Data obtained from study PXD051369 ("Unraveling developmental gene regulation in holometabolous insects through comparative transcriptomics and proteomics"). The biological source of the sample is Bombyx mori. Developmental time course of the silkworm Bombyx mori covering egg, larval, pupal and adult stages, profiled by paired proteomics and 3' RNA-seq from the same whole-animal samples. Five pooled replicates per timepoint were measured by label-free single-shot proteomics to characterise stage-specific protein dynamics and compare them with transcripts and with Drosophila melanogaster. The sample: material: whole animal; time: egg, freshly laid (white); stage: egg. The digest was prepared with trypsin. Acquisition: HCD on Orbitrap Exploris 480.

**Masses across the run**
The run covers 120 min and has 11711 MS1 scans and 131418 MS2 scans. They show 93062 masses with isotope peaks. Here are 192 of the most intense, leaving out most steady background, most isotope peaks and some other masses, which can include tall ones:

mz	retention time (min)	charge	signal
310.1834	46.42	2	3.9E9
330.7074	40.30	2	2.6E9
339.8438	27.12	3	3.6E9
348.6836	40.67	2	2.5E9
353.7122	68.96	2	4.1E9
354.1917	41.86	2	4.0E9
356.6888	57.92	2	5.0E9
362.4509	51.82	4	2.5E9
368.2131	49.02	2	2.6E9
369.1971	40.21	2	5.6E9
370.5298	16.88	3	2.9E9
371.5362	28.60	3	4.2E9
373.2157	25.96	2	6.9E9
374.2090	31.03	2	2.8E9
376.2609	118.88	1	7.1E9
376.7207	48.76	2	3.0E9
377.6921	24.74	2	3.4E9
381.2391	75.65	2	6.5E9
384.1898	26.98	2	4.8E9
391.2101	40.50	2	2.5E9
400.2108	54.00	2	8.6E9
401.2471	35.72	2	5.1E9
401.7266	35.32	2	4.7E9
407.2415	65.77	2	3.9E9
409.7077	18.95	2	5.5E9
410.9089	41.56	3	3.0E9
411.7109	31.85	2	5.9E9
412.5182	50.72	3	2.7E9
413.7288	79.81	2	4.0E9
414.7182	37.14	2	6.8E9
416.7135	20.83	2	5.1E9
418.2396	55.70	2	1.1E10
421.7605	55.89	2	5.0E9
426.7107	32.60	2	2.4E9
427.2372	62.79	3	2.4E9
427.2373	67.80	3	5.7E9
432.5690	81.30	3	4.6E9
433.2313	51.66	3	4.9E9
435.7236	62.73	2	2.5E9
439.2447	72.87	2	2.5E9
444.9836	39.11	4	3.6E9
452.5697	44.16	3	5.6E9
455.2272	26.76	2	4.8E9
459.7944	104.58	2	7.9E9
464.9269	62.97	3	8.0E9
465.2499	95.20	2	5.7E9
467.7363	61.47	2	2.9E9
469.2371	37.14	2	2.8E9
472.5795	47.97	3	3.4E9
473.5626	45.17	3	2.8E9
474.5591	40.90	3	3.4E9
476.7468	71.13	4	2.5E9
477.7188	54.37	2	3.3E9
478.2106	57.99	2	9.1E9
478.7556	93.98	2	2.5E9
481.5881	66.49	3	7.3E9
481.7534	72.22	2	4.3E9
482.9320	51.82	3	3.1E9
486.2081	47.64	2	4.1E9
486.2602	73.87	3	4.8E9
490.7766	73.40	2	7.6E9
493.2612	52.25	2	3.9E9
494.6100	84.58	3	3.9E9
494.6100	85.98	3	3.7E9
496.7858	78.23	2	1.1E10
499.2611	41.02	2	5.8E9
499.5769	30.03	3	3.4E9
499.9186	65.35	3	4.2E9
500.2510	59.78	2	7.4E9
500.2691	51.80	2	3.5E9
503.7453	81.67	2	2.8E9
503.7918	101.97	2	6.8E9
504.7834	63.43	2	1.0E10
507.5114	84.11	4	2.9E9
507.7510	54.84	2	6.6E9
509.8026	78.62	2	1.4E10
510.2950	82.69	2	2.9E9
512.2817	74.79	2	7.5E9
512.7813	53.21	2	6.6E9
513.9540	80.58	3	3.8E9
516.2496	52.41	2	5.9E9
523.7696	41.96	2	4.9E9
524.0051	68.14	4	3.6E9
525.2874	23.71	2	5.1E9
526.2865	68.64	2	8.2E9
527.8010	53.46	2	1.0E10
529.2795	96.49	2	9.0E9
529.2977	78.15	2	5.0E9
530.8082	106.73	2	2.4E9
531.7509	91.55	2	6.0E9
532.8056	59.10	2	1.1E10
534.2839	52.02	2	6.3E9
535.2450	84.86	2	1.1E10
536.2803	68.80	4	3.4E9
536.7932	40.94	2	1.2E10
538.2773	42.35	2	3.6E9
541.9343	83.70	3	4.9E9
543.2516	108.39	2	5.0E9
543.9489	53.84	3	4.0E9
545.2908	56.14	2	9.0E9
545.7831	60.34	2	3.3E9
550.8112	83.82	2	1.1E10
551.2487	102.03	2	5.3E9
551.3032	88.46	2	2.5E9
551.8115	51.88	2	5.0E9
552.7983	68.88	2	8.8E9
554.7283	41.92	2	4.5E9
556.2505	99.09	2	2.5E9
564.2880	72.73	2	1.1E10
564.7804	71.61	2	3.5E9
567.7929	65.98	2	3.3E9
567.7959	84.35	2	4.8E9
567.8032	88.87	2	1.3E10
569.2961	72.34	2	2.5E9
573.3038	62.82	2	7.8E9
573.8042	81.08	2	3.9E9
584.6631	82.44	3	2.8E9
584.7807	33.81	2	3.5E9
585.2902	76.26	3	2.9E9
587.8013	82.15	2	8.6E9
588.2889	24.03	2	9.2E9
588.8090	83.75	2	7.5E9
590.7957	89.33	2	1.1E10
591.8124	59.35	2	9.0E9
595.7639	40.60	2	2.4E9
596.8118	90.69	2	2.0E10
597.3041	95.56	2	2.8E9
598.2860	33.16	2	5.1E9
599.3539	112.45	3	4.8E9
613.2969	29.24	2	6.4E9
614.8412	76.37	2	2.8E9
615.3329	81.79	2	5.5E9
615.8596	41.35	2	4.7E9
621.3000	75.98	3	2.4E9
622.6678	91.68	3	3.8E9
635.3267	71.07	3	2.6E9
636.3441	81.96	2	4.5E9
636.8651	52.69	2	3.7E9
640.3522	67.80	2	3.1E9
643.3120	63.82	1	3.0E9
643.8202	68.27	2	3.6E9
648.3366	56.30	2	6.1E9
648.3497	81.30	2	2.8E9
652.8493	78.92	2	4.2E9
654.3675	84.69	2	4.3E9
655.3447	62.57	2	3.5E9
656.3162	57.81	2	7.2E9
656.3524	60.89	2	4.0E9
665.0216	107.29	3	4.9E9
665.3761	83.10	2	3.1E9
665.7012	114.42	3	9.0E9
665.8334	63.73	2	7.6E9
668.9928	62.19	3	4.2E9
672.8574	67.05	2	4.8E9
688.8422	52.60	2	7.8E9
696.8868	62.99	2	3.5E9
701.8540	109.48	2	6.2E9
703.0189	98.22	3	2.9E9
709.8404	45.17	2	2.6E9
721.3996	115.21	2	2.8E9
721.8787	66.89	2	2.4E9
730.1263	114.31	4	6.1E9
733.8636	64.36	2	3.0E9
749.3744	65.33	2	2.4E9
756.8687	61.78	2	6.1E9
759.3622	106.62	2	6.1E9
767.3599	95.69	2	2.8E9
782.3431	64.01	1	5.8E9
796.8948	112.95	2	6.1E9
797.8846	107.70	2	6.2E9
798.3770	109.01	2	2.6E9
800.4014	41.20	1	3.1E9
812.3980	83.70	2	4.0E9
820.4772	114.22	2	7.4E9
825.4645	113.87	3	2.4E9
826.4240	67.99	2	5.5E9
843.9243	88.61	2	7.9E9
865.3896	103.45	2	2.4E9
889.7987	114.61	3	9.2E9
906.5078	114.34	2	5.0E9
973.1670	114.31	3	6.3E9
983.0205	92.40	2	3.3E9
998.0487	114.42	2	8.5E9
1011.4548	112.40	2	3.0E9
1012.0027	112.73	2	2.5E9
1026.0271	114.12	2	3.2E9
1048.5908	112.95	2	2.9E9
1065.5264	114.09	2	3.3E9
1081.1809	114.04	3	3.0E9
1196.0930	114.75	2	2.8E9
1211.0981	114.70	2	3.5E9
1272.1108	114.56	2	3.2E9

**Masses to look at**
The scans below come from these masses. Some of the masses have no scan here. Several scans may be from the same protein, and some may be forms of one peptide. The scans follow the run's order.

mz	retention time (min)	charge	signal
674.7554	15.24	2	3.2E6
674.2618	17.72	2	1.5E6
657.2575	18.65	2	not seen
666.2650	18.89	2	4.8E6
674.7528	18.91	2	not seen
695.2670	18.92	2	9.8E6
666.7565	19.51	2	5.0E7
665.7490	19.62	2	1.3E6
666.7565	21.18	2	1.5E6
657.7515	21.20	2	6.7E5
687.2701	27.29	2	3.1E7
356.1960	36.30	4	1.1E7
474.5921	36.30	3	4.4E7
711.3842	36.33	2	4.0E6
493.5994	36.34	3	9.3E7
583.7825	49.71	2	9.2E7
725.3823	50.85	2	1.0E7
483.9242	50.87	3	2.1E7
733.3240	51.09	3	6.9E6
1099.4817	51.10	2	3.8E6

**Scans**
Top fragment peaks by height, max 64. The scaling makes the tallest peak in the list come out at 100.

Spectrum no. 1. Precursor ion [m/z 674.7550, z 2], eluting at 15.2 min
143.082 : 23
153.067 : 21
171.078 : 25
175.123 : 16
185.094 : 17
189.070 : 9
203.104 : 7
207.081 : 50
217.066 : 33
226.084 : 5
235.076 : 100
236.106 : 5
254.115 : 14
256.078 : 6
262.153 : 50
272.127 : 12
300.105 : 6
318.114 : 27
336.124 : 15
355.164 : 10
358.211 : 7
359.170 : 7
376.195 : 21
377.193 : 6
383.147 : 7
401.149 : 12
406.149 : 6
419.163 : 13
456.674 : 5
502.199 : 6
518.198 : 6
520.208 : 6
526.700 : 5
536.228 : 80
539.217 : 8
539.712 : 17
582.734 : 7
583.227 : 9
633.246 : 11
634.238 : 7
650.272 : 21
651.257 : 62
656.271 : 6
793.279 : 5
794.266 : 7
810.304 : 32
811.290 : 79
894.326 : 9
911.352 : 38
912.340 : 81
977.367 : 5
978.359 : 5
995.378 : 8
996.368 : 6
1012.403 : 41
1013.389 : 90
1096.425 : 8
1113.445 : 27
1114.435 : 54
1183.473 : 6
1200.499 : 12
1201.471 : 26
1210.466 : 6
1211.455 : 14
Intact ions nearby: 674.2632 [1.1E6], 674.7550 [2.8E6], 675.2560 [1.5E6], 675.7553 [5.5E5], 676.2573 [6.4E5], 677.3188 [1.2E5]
Possible identities:
1) M(ox)STTTC(cam)N(deam)C(cam)NSR (0.98)
Protein: Low molecular mass lipoprotein PBMHPC-23 (P09338)
Labelled peaks:
y1 175.12
y2 262.15
y3 376.20
y4 536.23
y5 651.26
y6 811.29
y6^2 406.15
y7 912.34
y7^2 456.67
y8 1013.39
y9 1114.44
y10 1201.47
b2 235.08
b3 336.12
y3-NH3 359.17
y5-H2O 633.25
y5-NH3 634.24
y6-H2O 793.28
y6-NH3 794.27
y7-H2O 894.33
y8-H2O 995.38
y8-NH3 996.37
y9-H2O 1096.43
b2-CH4SO 171.08
b2-H2O 217.07
b3-CH4SO 272.13
b3-H2O 318.11
b4-H2O 419.16
b5-H2O 520.21
a2 207.08
int TT-H2O 185.09
int TT 203.10

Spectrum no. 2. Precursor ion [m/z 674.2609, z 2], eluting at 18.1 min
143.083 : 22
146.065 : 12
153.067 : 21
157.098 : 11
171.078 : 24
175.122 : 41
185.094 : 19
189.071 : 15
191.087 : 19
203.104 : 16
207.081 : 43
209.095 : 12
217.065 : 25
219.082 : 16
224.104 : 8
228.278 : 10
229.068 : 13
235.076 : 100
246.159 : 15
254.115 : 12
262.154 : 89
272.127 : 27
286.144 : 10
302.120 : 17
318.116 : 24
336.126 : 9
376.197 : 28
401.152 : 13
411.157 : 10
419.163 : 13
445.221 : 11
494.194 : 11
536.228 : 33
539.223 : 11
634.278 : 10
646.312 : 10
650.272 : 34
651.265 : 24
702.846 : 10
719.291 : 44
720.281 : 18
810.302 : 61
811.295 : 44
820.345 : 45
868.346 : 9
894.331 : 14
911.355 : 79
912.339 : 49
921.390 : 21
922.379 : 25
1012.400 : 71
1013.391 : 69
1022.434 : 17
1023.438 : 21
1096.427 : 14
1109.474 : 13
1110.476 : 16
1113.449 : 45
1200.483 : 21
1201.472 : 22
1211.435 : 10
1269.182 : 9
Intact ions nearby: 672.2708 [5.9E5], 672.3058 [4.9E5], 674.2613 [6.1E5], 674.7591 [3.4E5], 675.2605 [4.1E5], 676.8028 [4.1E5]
Relative to scan 1, the neutral mass is about 0.99 Da lighter. Recurring here: scan 1's b2, b3, y1, y2, y3 and y4. Moved by the same mass: that scan's y5 to 650.27, y6 to 810.30, y7 to 911.36, y8 to 1012.40, y9 to 1113.45.
Possible identities:
1) M(ox)STTTC(cam)NC(cam)NSR (0.99)
Protein: Low molecular mass lipoprotein PBMHPC-23 (P09338)
Labelled peaks:
y1 175.12
y2 262.15
y3 376.20
y4 536.23
y5 650.27
y6 810.30
y7 911.36
y8 1012.40
y9 1113.45
y10 1200.48
b2 235.08
b3 336.13
y7-NH3 894.33
y9-NH3 1096.43
b2-CH4SO 171.08
b2-H2O 217.07
b3-CH4SO 272.13
b3-H2O 318.12
b4-H2O 419.16
a2 207.08
int TT-H2O 185.09
int TT 203.10

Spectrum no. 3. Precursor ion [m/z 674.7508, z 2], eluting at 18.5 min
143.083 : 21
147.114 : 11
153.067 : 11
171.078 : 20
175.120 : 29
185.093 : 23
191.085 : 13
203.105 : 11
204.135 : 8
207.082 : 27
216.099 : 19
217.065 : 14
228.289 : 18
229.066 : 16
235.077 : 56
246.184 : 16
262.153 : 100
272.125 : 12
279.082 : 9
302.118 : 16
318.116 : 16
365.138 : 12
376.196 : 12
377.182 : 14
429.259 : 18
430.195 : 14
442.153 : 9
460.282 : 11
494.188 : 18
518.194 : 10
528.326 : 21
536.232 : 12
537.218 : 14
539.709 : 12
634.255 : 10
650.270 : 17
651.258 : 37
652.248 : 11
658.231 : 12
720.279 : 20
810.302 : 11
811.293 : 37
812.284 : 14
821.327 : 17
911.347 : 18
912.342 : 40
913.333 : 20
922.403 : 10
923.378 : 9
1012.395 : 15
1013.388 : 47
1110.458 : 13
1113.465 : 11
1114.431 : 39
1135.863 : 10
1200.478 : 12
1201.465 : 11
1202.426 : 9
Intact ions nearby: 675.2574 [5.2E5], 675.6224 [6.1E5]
The same precursor as scan 1, but 3 min later. A modification may sit on another residue here, which would move the fragments between the two sites. Recurring here: that scan's y1, y2, y5, y6, y7, y8, y9 and y10.
Possible identities:
1) M(ox)STTTC(cam)NC(cam)N(deam)SR (0.85)
2) M(ox)STTTC(cam)N(deam)C(cam)NSR (0.10)
Protein: Low molecular mass lipoprotein PBMHPC-23 (P09338)
Labelled peaks (first sequence):
y1 175.12
y2 262.15
y3 377.18
y4 537.22
y5 651.26
y6 811.29
y7 912.34
y8 1013.39
y9 1114.43
y10 1201.47
b2 235.08
b7 812.28
b2-CH4SO 171.08
b2-H2O 217.07
b3-CH4SO 272.13
b3-H2O 318.12
b6-CH4SO 634.26
a2 207.08
int TT-H2O 185.09
int TT 203.11

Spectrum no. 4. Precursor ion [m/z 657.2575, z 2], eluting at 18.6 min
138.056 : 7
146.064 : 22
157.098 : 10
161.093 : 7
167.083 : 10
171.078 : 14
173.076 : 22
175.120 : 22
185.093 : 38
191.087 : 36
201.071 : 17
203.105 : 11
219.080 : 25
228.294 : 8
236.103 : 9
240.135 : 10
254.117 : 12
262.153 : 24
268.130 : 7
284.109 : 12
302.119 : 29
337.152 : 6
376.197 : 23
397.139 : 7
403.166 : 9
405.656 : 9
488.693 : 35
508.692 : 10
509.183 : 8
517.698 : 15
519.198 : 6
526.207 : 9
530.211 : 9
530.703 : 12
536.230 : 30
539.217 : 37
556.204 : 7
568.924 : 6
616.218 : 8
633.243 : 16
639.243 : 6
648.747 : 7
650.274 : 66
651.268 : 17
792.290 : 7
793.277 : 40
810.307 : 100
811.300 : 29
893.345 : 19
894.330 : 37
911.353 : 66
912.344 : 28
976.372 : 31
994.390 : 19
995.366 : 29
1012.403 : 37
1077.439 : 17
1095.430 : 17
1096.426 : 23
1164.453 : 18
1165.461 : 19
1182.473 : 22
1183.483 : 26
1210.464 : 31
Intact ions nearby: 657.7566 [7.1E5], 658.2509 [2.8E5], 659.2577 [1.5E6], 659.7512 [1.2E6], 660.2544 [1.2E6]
Against scan 2, the neutral mass is about 34.01 Da lighter. Shared peaks include scan 2's y1, y2, y3, y4, y5, y6, y7 and y8. Moved by the same mass: scan 2's b3 to 302.12.
Possible identities:
1) MST(-h2o)TTC(cam)NC(cam)NSR (0.85)
Protein: Low molecular mass lipoprotein PBMHPC-23 (P09338)
Labelled peaks:
y1 175.12
y2 262.15
y3 376.20
y4 536.23
y5 650.27
y6 810.31
y6^2 405.66
y7 911.35
y8 1012.40
y9 1095.43
y10 1182.47
b2 219.08
b3 302.12
b4 403.17
y4-NH3 519.20
y5-NH3 633.24
y6-H2O 792.29
y6-NH3 793.28
y6-NH3^2 397.14
y7-H2O 893.35
y7-NH3 894.33
y8-H2O 994.39
y8-NH3 995.37
y9-H2O 1077.44
y9-H2O^2 539.22
y10-H2O 1164.45
b2-H2O 201.07
b3-H2O 284.11
a2 191.09
parent-NH3^2 648.75
int T(-h2o)T-CO 157.10
int T(-h2o)T-H2O 167.08
int ST(-h2o) 171.08
int T(-h2o)T 185.09
int TT 203.11
y10-H2O+i 1165.46
y10+i 1183.48

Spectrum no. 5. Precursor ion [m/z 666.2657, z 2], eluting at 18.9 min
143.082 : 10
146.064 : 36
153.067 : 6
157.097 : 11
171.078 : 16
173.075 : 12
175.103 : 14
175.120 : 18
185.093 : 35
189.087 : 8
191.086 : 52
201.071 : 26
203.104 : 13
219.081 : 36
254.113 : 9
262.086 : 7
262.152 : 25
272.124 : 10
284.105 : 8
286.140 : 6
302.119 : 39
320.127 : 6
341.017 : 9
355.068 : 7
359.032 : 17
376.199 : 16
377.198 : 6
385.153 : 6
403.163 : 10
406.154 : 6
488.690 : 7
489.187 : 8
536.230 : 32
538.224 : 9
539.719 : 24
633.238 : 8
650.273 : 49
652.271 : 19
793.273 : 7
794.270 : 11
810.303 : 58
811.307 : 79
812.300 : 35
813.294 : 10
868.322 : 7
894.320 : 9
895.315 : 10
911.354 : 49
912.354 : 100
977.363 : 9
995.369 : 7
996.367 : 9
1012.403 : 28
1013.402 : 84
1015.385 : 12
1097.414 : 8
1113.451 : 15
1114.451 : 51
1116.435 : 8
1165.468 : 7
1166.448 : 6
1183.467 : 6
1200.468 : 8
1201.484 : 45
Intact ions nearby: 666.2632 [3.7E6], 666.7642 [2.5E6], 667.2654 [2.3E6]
Compared with scan 2, this peptide measures about 15.99 Da lighter. The peaks in common include scan 2's y2, y3, y4, y5, y6, y7, y8 and y9. Shifted by that mass: scan 2's b2 to 219.08, b3 to 320.13.
Possible identities:
1) MSTTTC(cam)NC(cam)NSR (0.99)
Protein: Low molecular mass lipoprotein PBMHPC-23 (P09338)
Labelled peaks:
y1 175.12
y2 262.15
y3 376.20
y4 536.23
y5 650.27
y6 810.30
y7 911.35
y8 1012.40
y9 1113.45
b2 219.08
b3 320.13
y6-NH3 793.27
y7-NH3 894.32
y8-NH3 995.37
y10-NH3 1183.47
b2-H2O 201.07
b3-H2O 302.12
b4-H2O 403.16
a2 191.09

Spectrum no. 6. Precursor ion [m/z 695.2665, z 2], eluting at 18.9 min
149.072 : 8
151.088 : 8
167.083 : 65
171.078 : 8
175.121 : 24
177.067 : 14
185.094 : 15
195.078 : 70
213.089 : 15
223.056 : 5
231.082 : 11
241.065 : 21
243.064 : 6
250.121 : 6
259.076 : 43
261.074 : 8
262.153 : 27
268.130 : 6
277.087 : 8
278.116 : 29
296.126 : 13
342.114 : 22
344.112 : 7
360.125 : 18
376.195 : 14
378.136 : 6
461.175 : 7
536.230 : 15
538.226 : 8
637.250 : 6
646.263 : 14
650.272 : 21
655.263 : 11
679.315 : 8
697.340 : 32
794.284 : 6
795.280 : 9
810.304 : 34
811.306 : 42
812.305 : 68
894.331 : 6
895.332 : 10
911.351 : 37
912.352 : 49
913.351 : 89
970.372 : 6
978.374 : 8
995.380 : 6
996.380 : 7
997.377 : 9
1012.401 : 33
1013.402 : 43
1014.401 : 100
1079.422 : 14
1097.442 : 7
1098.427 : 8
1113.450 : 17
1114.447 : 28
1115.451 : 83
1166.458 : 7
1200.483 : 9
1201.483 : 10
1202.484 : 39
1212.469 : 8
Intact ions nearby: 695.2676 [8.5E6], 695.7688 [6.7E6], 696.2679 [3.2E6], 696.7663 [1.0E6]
Against scan 2, this peptide measures about 42.01 Da heavier. Recurring here: scan 2's y3, y4, y5, y6, y7, y8, y9 and y10. Shifted by that mass: scan 2's b2 to 277.09, b3 to 378.14.
Possible identities:
1) (ac)-M(ox)STTTC(cam)NC(cam)NSR (0.90)
Protein: Low molecular mass lipoprotein PBMHPC-23 (P09338)
Labelled peaks:
y1 175.12
y2 262.15
y3 376.20
y4 536.23
y5 650.27
y6 810.30
y7 911.35
y8 1012.40
y9 1113.45
y10 1200.48
b2 277.09
b3 378.14
y7-NH3 894.33
y8-NH3 995.38
b2-CH4SO 213.09
b2-H2O 259.08
b3-H2O 360.13
b4-H2O 461.18
y8-NH3+i 996.38
y8-NH3+2i 997.38
y10+i 1201.48

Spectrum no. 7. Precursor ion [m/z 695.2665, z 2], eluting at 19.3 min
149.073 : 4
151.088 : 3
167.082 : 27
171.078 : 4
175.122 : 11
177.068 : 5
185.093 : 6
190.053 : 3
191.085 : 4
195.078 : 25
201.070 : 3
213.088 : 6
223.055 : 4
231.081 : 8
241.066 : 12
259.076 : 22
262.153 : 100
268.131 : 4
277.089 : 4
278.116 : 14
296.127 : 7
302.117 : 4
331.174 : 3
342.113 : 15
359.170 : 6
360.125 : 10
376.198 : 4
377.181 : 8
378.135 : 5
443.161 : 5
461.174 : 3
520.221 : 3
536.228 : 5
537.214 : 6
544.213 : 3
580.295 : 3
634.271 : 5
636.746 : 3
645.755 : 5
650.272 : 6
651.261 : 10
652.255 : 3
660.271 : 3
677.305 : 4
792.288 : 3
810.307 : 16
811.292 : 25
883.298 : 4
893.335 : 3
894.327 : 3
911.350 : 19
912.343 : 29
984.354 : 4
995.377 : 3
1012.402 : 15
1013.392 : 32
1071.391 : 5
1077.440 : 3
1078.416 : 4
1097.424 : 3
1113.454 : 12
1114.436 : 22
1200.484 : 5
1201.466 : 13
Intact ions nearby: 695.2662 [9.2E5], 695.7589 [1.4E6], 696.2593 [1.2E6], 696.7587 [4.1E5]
Same precursor as scan 6 and at about the same time. The peaks in common include that scan's y3, y4, y5, y6, y7, y8, y9 and y10.
Possible identities:
1) (ac)-M(ox)STTTC(cam)NC(cam)NSR (0.90)
Protein: Low molecular mass lipoprotein PBMHPC-23 (P09338)
Labelled peaks:
y1 175.12
y2 262.15
y3 376.20
y4 536.23
y5 650.27
y6 810.31
y7 911.35
y8 1012.40
y9 1113.45
y10 1200.48
b1 190.05
b2 277.09
b3 378.14
y3-NH3 359.17
y6-H2O 792.29
y7-H2O 893.34
y7-NH3 894.33
y8-NH3 995.38
b2-CH4SO 213.09
b2-H2O 259.08
b3-H2O 360.13
b4-H2O 461.17

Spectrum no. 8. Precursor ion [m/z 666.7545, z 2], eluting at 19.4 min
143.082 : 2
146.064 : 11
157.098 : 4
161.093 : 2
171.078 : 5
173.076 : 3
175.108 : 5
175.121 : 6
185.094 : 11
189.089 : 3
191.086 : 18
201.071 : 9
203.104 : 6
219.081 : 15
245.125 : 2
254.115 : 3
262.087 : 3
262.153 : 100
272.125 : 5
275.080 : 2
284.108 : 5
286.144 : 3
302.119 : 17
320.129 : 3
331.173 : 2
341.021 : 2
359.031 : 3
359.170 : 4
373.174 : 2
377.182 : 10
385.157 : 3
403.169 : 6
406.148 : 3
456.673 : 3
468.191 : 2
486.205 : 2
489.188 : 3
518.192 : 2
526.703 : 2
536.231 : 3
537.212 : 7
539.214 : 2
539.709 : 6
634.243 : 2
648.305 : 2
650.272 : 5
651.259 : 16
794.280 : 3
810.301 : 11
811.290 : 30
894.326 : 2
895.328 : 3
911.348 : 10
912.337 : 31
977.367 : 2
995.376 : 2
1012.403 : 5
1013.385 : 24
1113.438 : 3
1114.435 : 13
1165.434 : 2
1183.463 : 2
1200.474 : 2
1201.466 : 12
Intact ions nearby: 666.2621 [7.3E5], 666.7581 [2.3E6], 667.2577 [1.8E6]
Relative to scan 5, this peptide measures about 0.98 Da heavier. Shared peaks include scan 5's b2, b3, y1 and y2. Shifted by that mass: scan 5's y3 to 377.18, y4 to 537.21, y5 to 651.26, y6 to 811.29, y7 to 912.34.
Possible identities:
1) MSTTTC(cam)NC(cam)N(deam)SR (0.99)
Protein: Low molecular mass lipoprotein PBMHPC-23 (P09338)
Labelled peaks:
y1 175.12
y2 262.15
y3 377.18
y4 537.21
y5 651.26
y6 811.29
y6^2 406.15
y7 912.34
y7^2 456.67
y8 1013.39
y9 1114.44
y10 1201.47
b2 219.08
b3 320.13
y2-NH3 245.13
y3-H2O 359.17
y7-H2O 894.33
y8-H2O 995.38
y10-H2O 1183.46
b2-H2O 201.07
b3-H2O 302.12
b4-H2O 403.17
a2 191.09
int ST-CO 161.09
int ST-H2O 171.08
int TT-CO 175.11
int TT-H2O 185.09
int ST 189.09
int TT 203.10
int TC(cam) 262.09

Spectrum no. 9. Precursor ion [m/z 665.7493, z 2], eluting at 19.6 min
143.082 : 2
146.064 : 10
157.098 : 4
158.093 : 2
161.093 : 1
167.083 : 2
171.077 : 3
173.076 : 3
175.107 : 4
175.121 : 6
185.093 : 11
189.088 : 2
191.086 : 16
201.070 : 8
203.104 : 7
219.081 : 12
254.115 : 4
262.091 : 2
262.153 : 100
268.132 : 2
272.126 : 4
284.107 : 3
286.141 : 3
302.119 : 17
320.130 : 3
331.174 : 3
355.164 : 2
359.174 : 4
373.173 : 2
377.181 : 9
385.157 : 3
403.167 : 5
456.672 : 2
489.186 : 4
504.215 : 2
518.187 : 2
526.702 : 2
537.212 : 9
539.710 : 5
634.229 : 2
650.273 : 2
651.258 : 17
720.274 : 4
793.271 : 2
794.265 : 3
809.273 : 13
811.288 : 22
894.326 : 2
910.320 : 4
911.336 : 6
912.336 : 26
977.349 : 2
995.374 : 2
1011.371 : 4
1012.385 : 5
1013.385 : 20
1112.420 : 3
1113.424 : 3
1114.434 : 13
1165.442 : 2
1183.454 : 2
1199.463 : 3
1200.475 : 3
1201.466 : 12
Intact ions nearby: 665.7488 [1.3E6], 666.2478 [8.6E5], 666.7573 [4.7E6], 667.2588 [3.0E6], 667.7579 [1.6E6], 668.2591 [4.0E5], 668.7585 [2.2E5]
Possible identities: unidentified

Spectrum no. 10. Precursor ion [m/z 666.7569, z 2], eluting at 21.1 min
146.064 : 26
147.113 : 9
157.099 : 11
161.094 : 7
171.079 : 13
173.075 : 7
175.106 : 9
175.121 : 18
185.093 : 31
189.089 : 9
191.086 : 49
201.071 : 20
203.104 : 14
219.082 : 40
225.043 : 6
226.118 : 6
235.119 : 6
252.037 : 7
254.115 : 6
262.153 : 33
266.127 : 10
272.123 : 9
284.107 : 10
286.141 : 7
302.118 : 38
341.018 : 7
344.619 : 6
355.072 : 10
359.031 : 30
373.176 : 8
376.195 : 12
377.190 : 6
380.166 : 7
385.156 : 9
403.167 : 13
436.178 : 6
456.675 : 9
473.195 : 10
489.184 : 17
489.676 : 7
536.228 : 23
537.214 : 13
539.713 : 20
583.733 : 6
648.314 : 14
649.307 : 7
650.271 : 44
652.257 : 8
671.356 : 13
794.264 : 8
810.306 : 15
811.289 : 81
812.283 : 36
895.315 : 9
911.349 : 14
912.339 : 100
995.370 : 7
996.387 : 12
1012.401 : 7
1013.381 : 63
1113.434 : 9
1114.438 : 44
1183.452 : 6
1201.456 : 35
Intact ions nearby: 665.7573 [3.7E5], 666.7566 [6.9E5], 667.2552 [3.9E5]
Same precursor as scan 8, but 2 min later. A modification may sit on another residue here, which would move the fragments between the two sites. Recurring here: scan 8's y1, y2, y6, y7, y7^2, y8, y9 and y10.
Possible identities:
1) MSTTTC(cam)N(deam)C(cam)NSR (0.80)
2) MSTTTC(cam)NC(cam)N(deam)SR (0.10)
Protein: Low molecular mass lipoprotein PBMHPC-23 (P09338)
Labelled peaks (first sequence):
y1 175.12
y2 262.15
y3 376.20
y4 536.23
y6 811.29
y7 912.34
y7^2 456.68
y8 1013.38
y9 1114.44
y10 1201.46
b2 219.08
y6-NH3 794.26
y7-NH3 895.32
y8-H2O 995.37
y10-H2O 1183.45
b2-H2O 201.07
b3-H2O 302.12
b4-H2O 403.17
a2 191.09
int ST-CO 161.09
int ST-H2O 171.08
int TT-H2O 185.09
int ST 189.09
int TT 203.10

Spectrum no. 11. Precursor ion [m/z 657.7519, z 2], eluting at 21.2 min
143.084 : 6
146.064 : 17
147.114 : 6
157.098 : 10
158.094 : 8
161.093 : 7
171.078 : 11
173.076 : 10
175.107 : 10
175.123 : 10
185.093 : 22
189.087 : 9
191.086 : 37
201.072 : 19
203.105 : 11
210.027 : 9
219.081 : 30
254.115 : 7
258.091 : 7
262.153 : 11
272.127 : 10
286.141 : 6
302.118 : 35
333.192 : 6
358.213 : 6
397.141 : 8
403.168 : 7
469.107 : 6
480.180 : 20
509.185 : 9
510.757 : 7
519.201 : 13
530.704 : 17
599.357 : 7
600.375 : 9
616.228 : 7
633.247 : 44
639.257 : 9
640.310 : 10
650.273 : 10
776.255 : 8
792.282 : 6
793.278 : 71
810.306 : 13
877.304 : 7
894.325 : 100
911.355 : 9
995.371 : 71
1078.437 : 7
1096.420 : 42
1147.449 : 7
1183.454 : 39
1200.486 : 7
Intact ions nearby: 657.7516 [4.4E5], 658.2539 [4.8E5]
Possible identities: none found

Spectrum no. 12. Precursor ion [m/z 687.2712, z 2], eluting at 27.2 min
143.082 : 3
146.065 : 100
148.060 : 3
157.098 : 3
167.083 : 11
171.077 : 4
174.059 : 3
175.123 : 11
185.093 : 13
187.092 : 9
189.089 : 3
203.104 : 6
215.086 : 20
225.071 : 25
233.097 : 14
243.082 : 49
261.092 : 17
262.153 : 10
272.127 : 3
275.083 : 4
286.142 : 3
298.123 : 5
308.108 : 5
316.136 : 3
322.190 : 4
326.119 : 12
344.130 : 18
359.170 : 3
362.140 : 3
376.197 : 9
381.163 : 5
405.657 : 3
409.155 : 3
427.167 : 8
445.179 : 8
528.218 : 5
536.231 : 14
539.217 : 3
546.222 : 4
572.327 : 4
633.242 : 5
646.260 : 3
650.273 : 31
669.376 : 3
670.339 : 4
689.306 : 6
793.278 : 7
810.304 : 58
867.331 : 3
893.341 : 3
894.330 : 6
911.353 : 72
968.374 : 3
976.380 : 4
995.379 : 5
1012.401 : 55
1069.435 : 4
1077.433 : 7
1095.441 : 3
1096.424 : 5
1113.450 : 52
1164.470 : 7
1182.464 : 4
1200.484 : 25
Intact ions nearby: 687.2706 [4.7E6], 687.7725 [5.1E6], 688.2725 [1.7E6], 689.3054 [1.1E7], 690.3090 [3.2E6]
Relative to scan 2, this peptide measures about 26.02 Da heavier. The peaks in common include that scan's y3, y4, y5, y6, y7, y8, y9 and y10. Shifted by that mass: scan 2's b2 to 261.09, b3 to 362.14.
Possible identities:
1) (+26)-M(ox)STTTC(cam)NC(cam)NSR (0.90)
Protein: Low molecular mass lipoprotein PBMHPC-23 (P09338)
Labelled peaks:
y1 175.12
y2 262.15
y3 376.20
y4 536.23
y5 650.27
y6 810.30
y6^2 405.66
y7 911.35
y8 1012.40
y9 1113.45
y10 1200.48
b1 174.06
b2 261.09
b3 362.14
y3-NH3 359.17
y5-NH3 633.24
y6-NH3 793.28
y7-H2O 893.34
y7-NH3 894.33
y8-NH3 995.38
y9-H2O 1095.44
y9-NH3 1096.42
y10-H2O 1182.46
b2-H2O 243.08
b3-H2O 344.13
b4-H2O 445.18
b5-H2O 546.22
a1 146.07
a2 233.10
int ST-H2O 171.08
int TT-H2O 185.09
int ST 189.09
int TT 203.10
int C(cam)N 275.08

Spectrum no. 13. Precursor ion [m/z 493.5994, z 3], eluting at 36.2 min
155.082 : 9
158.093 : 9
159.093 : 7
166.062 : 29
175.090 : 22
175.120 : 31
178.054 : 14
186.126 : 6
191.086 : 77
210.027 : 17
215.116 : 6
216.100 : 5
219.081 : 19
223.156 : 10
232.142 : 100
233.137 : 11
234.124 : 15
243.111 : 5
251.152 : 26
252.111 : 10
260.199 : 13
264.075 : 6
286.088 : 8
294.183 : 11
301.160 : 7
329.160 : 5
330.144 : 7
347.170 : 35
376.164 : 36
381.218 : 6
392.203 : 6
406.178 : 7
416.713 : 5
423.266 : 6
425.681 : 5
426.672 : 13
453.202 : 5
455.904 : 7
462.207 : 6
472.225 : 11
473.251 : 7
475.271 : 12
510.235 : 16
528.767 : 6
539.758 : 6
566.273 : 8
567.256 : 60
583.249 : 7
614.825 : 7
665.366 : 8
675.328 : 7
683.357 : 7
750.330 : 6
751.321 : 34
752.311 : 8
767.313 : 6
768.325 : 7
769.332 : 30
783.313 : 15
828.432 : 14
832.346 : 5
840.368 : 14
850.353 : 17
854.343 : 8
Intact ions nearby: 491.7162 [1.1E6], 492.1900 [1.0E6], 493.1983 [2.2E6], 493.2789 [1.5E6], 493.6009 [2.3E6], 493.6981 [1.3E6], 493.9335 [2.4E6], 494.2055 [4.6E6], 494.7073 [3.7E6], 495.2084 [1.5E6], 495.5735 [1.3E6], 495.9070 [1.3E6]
Possible identities:
1) IHNTK(cam)YNQYLK (0.40)
Protein: Low molecular mass lipoprotein PBMHPC-23 (P09338) (or a close relative), if the peptide is right
Labelled peaks:
y2 260.20
y3 423.27
y5 665.37
y6 828.43
y9^2 614.83
y10^2 683.36
y10^3 455.90
b2 251.15
b8^2 528.77
a2 223.16

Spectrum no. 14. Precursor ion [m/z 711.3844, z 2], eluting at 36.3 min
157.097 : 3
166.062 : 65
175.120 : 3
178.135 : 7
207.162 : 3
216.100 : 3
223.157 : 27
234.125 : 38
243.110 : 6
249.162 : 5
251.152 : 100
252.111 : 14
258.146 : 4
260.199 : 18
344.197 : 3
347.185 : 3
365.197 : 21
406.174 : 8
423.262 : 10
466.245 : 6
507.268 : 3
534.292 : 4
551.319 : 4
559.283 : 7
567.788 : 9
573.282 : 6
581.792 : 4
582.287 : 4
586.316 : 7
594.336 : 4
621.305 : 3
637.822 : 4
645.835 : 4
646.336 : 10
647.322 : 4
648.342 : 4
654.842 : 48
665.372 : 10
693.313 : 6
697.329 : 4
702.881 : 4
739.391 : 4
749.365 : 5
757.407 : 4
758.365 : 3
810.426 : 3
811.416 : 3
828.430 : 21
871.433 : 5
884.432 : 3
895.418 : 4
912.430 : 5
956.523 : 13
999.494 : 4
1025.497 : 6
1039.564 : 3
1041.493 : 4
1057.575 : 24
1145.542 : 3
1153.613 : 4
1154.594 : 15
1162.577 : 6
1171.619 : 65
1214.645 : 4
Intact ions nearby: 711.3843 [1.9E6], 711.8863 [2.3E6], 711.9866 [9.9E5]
Possible identities:
1) IHNTKYNQYLK (0.99)
Protein: Low molecular mass lipoprotein PBMHPC-23 (P09338) (or a close relative)
Labelled peaks:
y2 260.20
y3 423.26
y4 551.32
y5 665.37
y6 828.43
y7 956.52
y8 1057.58
y9 1171.62
y9^2 586.32
y10^2 654.84
b2 251.15
b3 365.20
b4 466.25
b5 594.34
b6 757.41
b7 871.43
b8 999.49
b9 1162.58
b9^2 581.79
y4-NH3 534.29
y5-NH3 648.34
y6-NH3 811.42
y8-H2O 1039.56
y9-H2O 1153.61
y9-NH3 1154.59
y10-H2O^2 645.84
y10-NH3^2 646.34
b3-H2O 347.19
b6-H2O 739.39
b9-NH3 1145.54
b9-NH3^2 573.28
a2 223.16
parent-NH3^2 702.88
int NT 216.10
int NQ 243.11
int HN 252.11
int NTK 344.20
int YNQ 406.17

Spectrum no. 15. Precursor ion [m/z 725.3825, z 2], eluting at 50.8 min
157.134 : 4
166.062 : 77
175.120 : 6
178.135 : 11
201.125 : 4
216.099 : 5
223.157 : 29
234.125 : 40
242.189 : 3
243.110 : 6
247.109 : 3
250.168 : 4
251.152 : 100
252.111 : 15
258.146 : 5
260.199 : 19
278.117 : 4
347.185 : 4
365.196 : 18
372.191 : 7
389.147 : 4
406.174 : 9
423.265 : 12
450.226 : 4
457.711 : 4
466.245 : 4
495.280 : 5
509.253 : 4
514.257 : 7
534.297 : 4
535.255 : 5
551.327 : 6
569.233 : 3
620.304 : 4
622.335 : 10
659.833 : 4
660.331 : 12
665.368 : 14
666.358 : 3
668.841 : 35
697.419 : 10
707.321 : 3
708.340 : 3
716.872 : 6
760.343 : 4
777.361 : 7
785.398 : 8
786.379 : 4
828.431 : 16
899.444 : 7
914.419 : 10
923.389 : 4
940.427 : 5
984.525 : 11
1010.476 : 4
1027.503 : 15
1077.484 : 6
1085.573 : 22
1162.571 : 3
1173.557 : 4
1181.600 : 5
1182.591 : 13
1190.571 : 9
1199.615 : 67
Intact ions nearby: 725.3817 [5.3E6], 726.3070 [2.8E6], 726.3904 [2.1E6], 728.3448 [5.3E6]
Compared with scan 14, the neutral mass is about 28.00 Da heavier. Recurring here: that scan's b2, b3, b4, y2, y3, y4, y5 and y6. Moved by the same mass: that scan's b5 to 622.34, b6 to 785.40, b7 to 899.44, b8 to 1027.50, b9 to 1190.57.
Possible identities:
1) IHNTK(fo)YNQYLK (0.90)
Protein: Low molecular mass lipoprotein PBMHPC-23 (P09338) (or a close relative)
Labelled peaks:
y2 260.20
y3 423.27
y4 551.33
y5 665.37
y6 828.43
y7 984.53
y8 1085.57
y9 1199.62
y10^2 668.84
b2 251.15
b3 365.20
b4 466.25
b5 622.34
b6 785.40
b7 899.44
b7^2 450.23
b8 1027.50
b8^2 514.26
b9 1190.57
y2-H2O 242.19
y4-NH3 534.30
y9-H2O 1181.60
y9-NH3 1182.59
y10-H2O^2 659.83
y10-NH3^2 660.33
b3-H2O 347.19
b8-NH3 1010.48
a2 223.16
a9 1162.57
parent-NH3^2 716.87
int NT 216.10
int NQ 243.11
int HN 252.11
int TK(fo) 258.15
int YN 278.12
int NTK(fo) 372.19
int YNQ 406.17
int HNTK(fo) 509.25
int NTK(fo)Y 535.26

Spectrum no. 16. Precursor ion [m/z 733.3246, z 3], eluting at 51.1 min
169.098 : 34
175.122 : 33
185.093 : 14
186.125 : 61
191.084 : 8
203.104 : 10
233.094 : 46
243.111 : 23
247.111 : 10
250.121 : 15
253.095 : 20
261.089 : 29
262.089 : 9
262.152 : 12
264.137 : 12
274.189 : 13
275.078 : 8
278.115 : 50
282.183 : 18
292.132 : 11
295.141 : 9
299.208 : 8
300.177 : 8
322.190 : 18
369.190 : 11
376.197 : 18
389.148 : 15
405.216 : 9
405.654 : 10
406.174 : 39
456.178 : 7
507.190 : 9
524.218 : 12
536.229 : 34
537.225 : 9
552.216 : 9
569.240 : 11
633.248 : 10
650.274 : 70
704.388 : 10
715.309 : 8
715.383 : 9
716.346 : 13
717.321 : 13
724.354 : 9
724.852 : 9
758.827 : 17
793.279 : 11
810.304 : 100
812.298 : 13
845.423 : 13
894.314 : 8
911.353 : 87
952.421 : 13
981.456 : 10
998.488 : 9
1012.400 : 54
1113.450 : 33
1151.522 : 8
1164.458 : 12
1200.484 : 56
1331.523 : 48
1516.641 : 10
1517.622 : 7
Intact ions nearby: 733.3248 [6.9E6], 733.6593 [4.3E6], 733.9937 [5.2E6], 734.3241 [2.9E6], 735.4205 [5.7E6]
Against scan 5, this peptide measures about 866.44 Da heavier. Shared peaks include scan 5's y2, y3, y4, y5, y6, y7, y8 and y9.
Possible identities:
1) YNQYLK(cam)MSTTTC(cam)NC(cam)NSR (0.90)
Protein: Low molecular mass lipoprotein PBMHPC-23 (P09338)
Labelled peaks:
y1 175.12
y2 262.15
y3 376.20
y4 536.23
y5 650.27
y6 810.30
y6^2 405.65
y7 911.35
y7^2 456.18
y8 1012.40
y9 1113.45
y10 1200.48
y11 1331.52
y12 1516.64
y12^2 758.83
b2 278.12
b3 406.17
b4 569.24
b7 998.49
y5-NH3 633.25
y6-NH3 793.28
y15-NH3^2 952.42
b2-NH3 261.09
b3-NH3 389.15
b4-NH3 552.22
b7-NH3 981.46
a2 250.12
int TT-H2O 185.09
int TT 203.10
int NQ 243.11
int TC(cam) 262.09
int QY-CO 264.14
int QY 292.13
int LK(cam) 299.21
int QYL 405.22

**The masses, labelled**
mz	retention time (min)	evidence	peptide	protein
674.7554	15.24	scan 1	M(ox)STTTC(cam)N(deam)C(cam)NSR	Low molecular mass lipoprotein PBMHPC-23 (P09338)
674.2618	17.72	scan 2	M(ox)STTTC(cam)NC(cam)NSR	Low molecular mass lipoprotein PBMHPC-23 (P09338)
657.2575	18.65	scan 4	MST(-h2o)TTC(cam)NC(cam)NSR	Low molecular mass lipoprotein PBMHPC-23 (P09338)
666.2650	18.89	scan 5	MSTTTC(cam)NC(cam)NSR	Low molecular mass lipoprotein PBMHPC-23 (P09338)
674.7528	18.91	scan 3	M(ox)STTTC(cam)NC(cam)N(deam)SR (site uncertain)	Low molecular mass lipoprotein PBMHPC-23 (P09338)
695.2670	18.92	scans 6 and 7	(ac)-M(ox)STTTC(cam)NC(cam)NSR	Low molecular mass lipoprotein PBMHPC-23 (P09338)
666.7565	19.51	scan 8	MSTTTC(cam)NC(cam)N(deam)SR	Low molecular mass lipoprotein PBMHPC-23 (P09338)
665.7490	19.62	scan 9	unlabelled	-
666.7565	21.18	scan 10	MSTTTC(cam)N(deam)C(cam)NSR (site uncertain)	Low molecular mass lipoprotein PBMHPC-23 (P09338)
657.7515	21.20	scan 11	unlabelled	-
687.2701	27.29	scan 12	(+26)-M(ox)STTTC(cam)NC(cam)NSR	Low molecular mass lipoprotein PBMHPC-23 (P09338)
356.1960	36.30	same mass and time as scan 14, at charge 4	IHNTKYNQYLK	Low molecular mass lipoprotein PBMHPC-23 (P09338) (or a close relative)
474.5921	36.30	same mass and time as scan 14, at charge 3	IHNTKYNQYLK	Low molecular mass lipoprotein PBMHPC-23 (P09338) (or a close relative)
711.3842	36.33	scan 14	IHNTKYNQYLK	Low molecular mass lipoprotein PBMHPC-23 (P09338) (or a close relative)
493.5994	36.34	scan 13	IHNTK(cam)YNQYLK (only a guess)	Low molecular mass lipoprotein PBMHPC-23 (P09338) (or a close relative), if the peptide is right
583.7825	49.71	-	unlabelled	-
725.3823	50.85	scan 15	IHNTK(fo)YNQYLK	Low molecular mass lipoprotein PBMHPC-23 (P09338) (or a close relative)
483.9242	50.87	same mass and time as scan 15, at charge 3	IHNTK(fo)YNQYLK	Low molecular mass lipoprotein PBMHPC-23 (P09338) (or a close relative)
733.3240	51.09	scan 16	YNQYLK(cam)MSTTTC(cam)NC(cam)NSR	Low molecular mass lipoprotein PBMHPC-23 (P09338)
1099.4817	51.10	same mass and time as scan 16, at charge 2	YNQYLK(cam)MSTTTC(cam)NC(cam)NSR	Low molecular mass lipoprotein PBMHPC-23 (P09338)

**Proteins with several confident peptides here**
- Scans 1, 2, 3, 4, 5, 6, 7, 8, 10, 12, 14, 15 and 16: 3 peptides of Low molecular mass lipoprotein PBMHPC-23 (P09338). These scans cover residues 167-188 of its 264 residues. 1 of the peptides could also come from a close relative. Scan 13 may belong here too.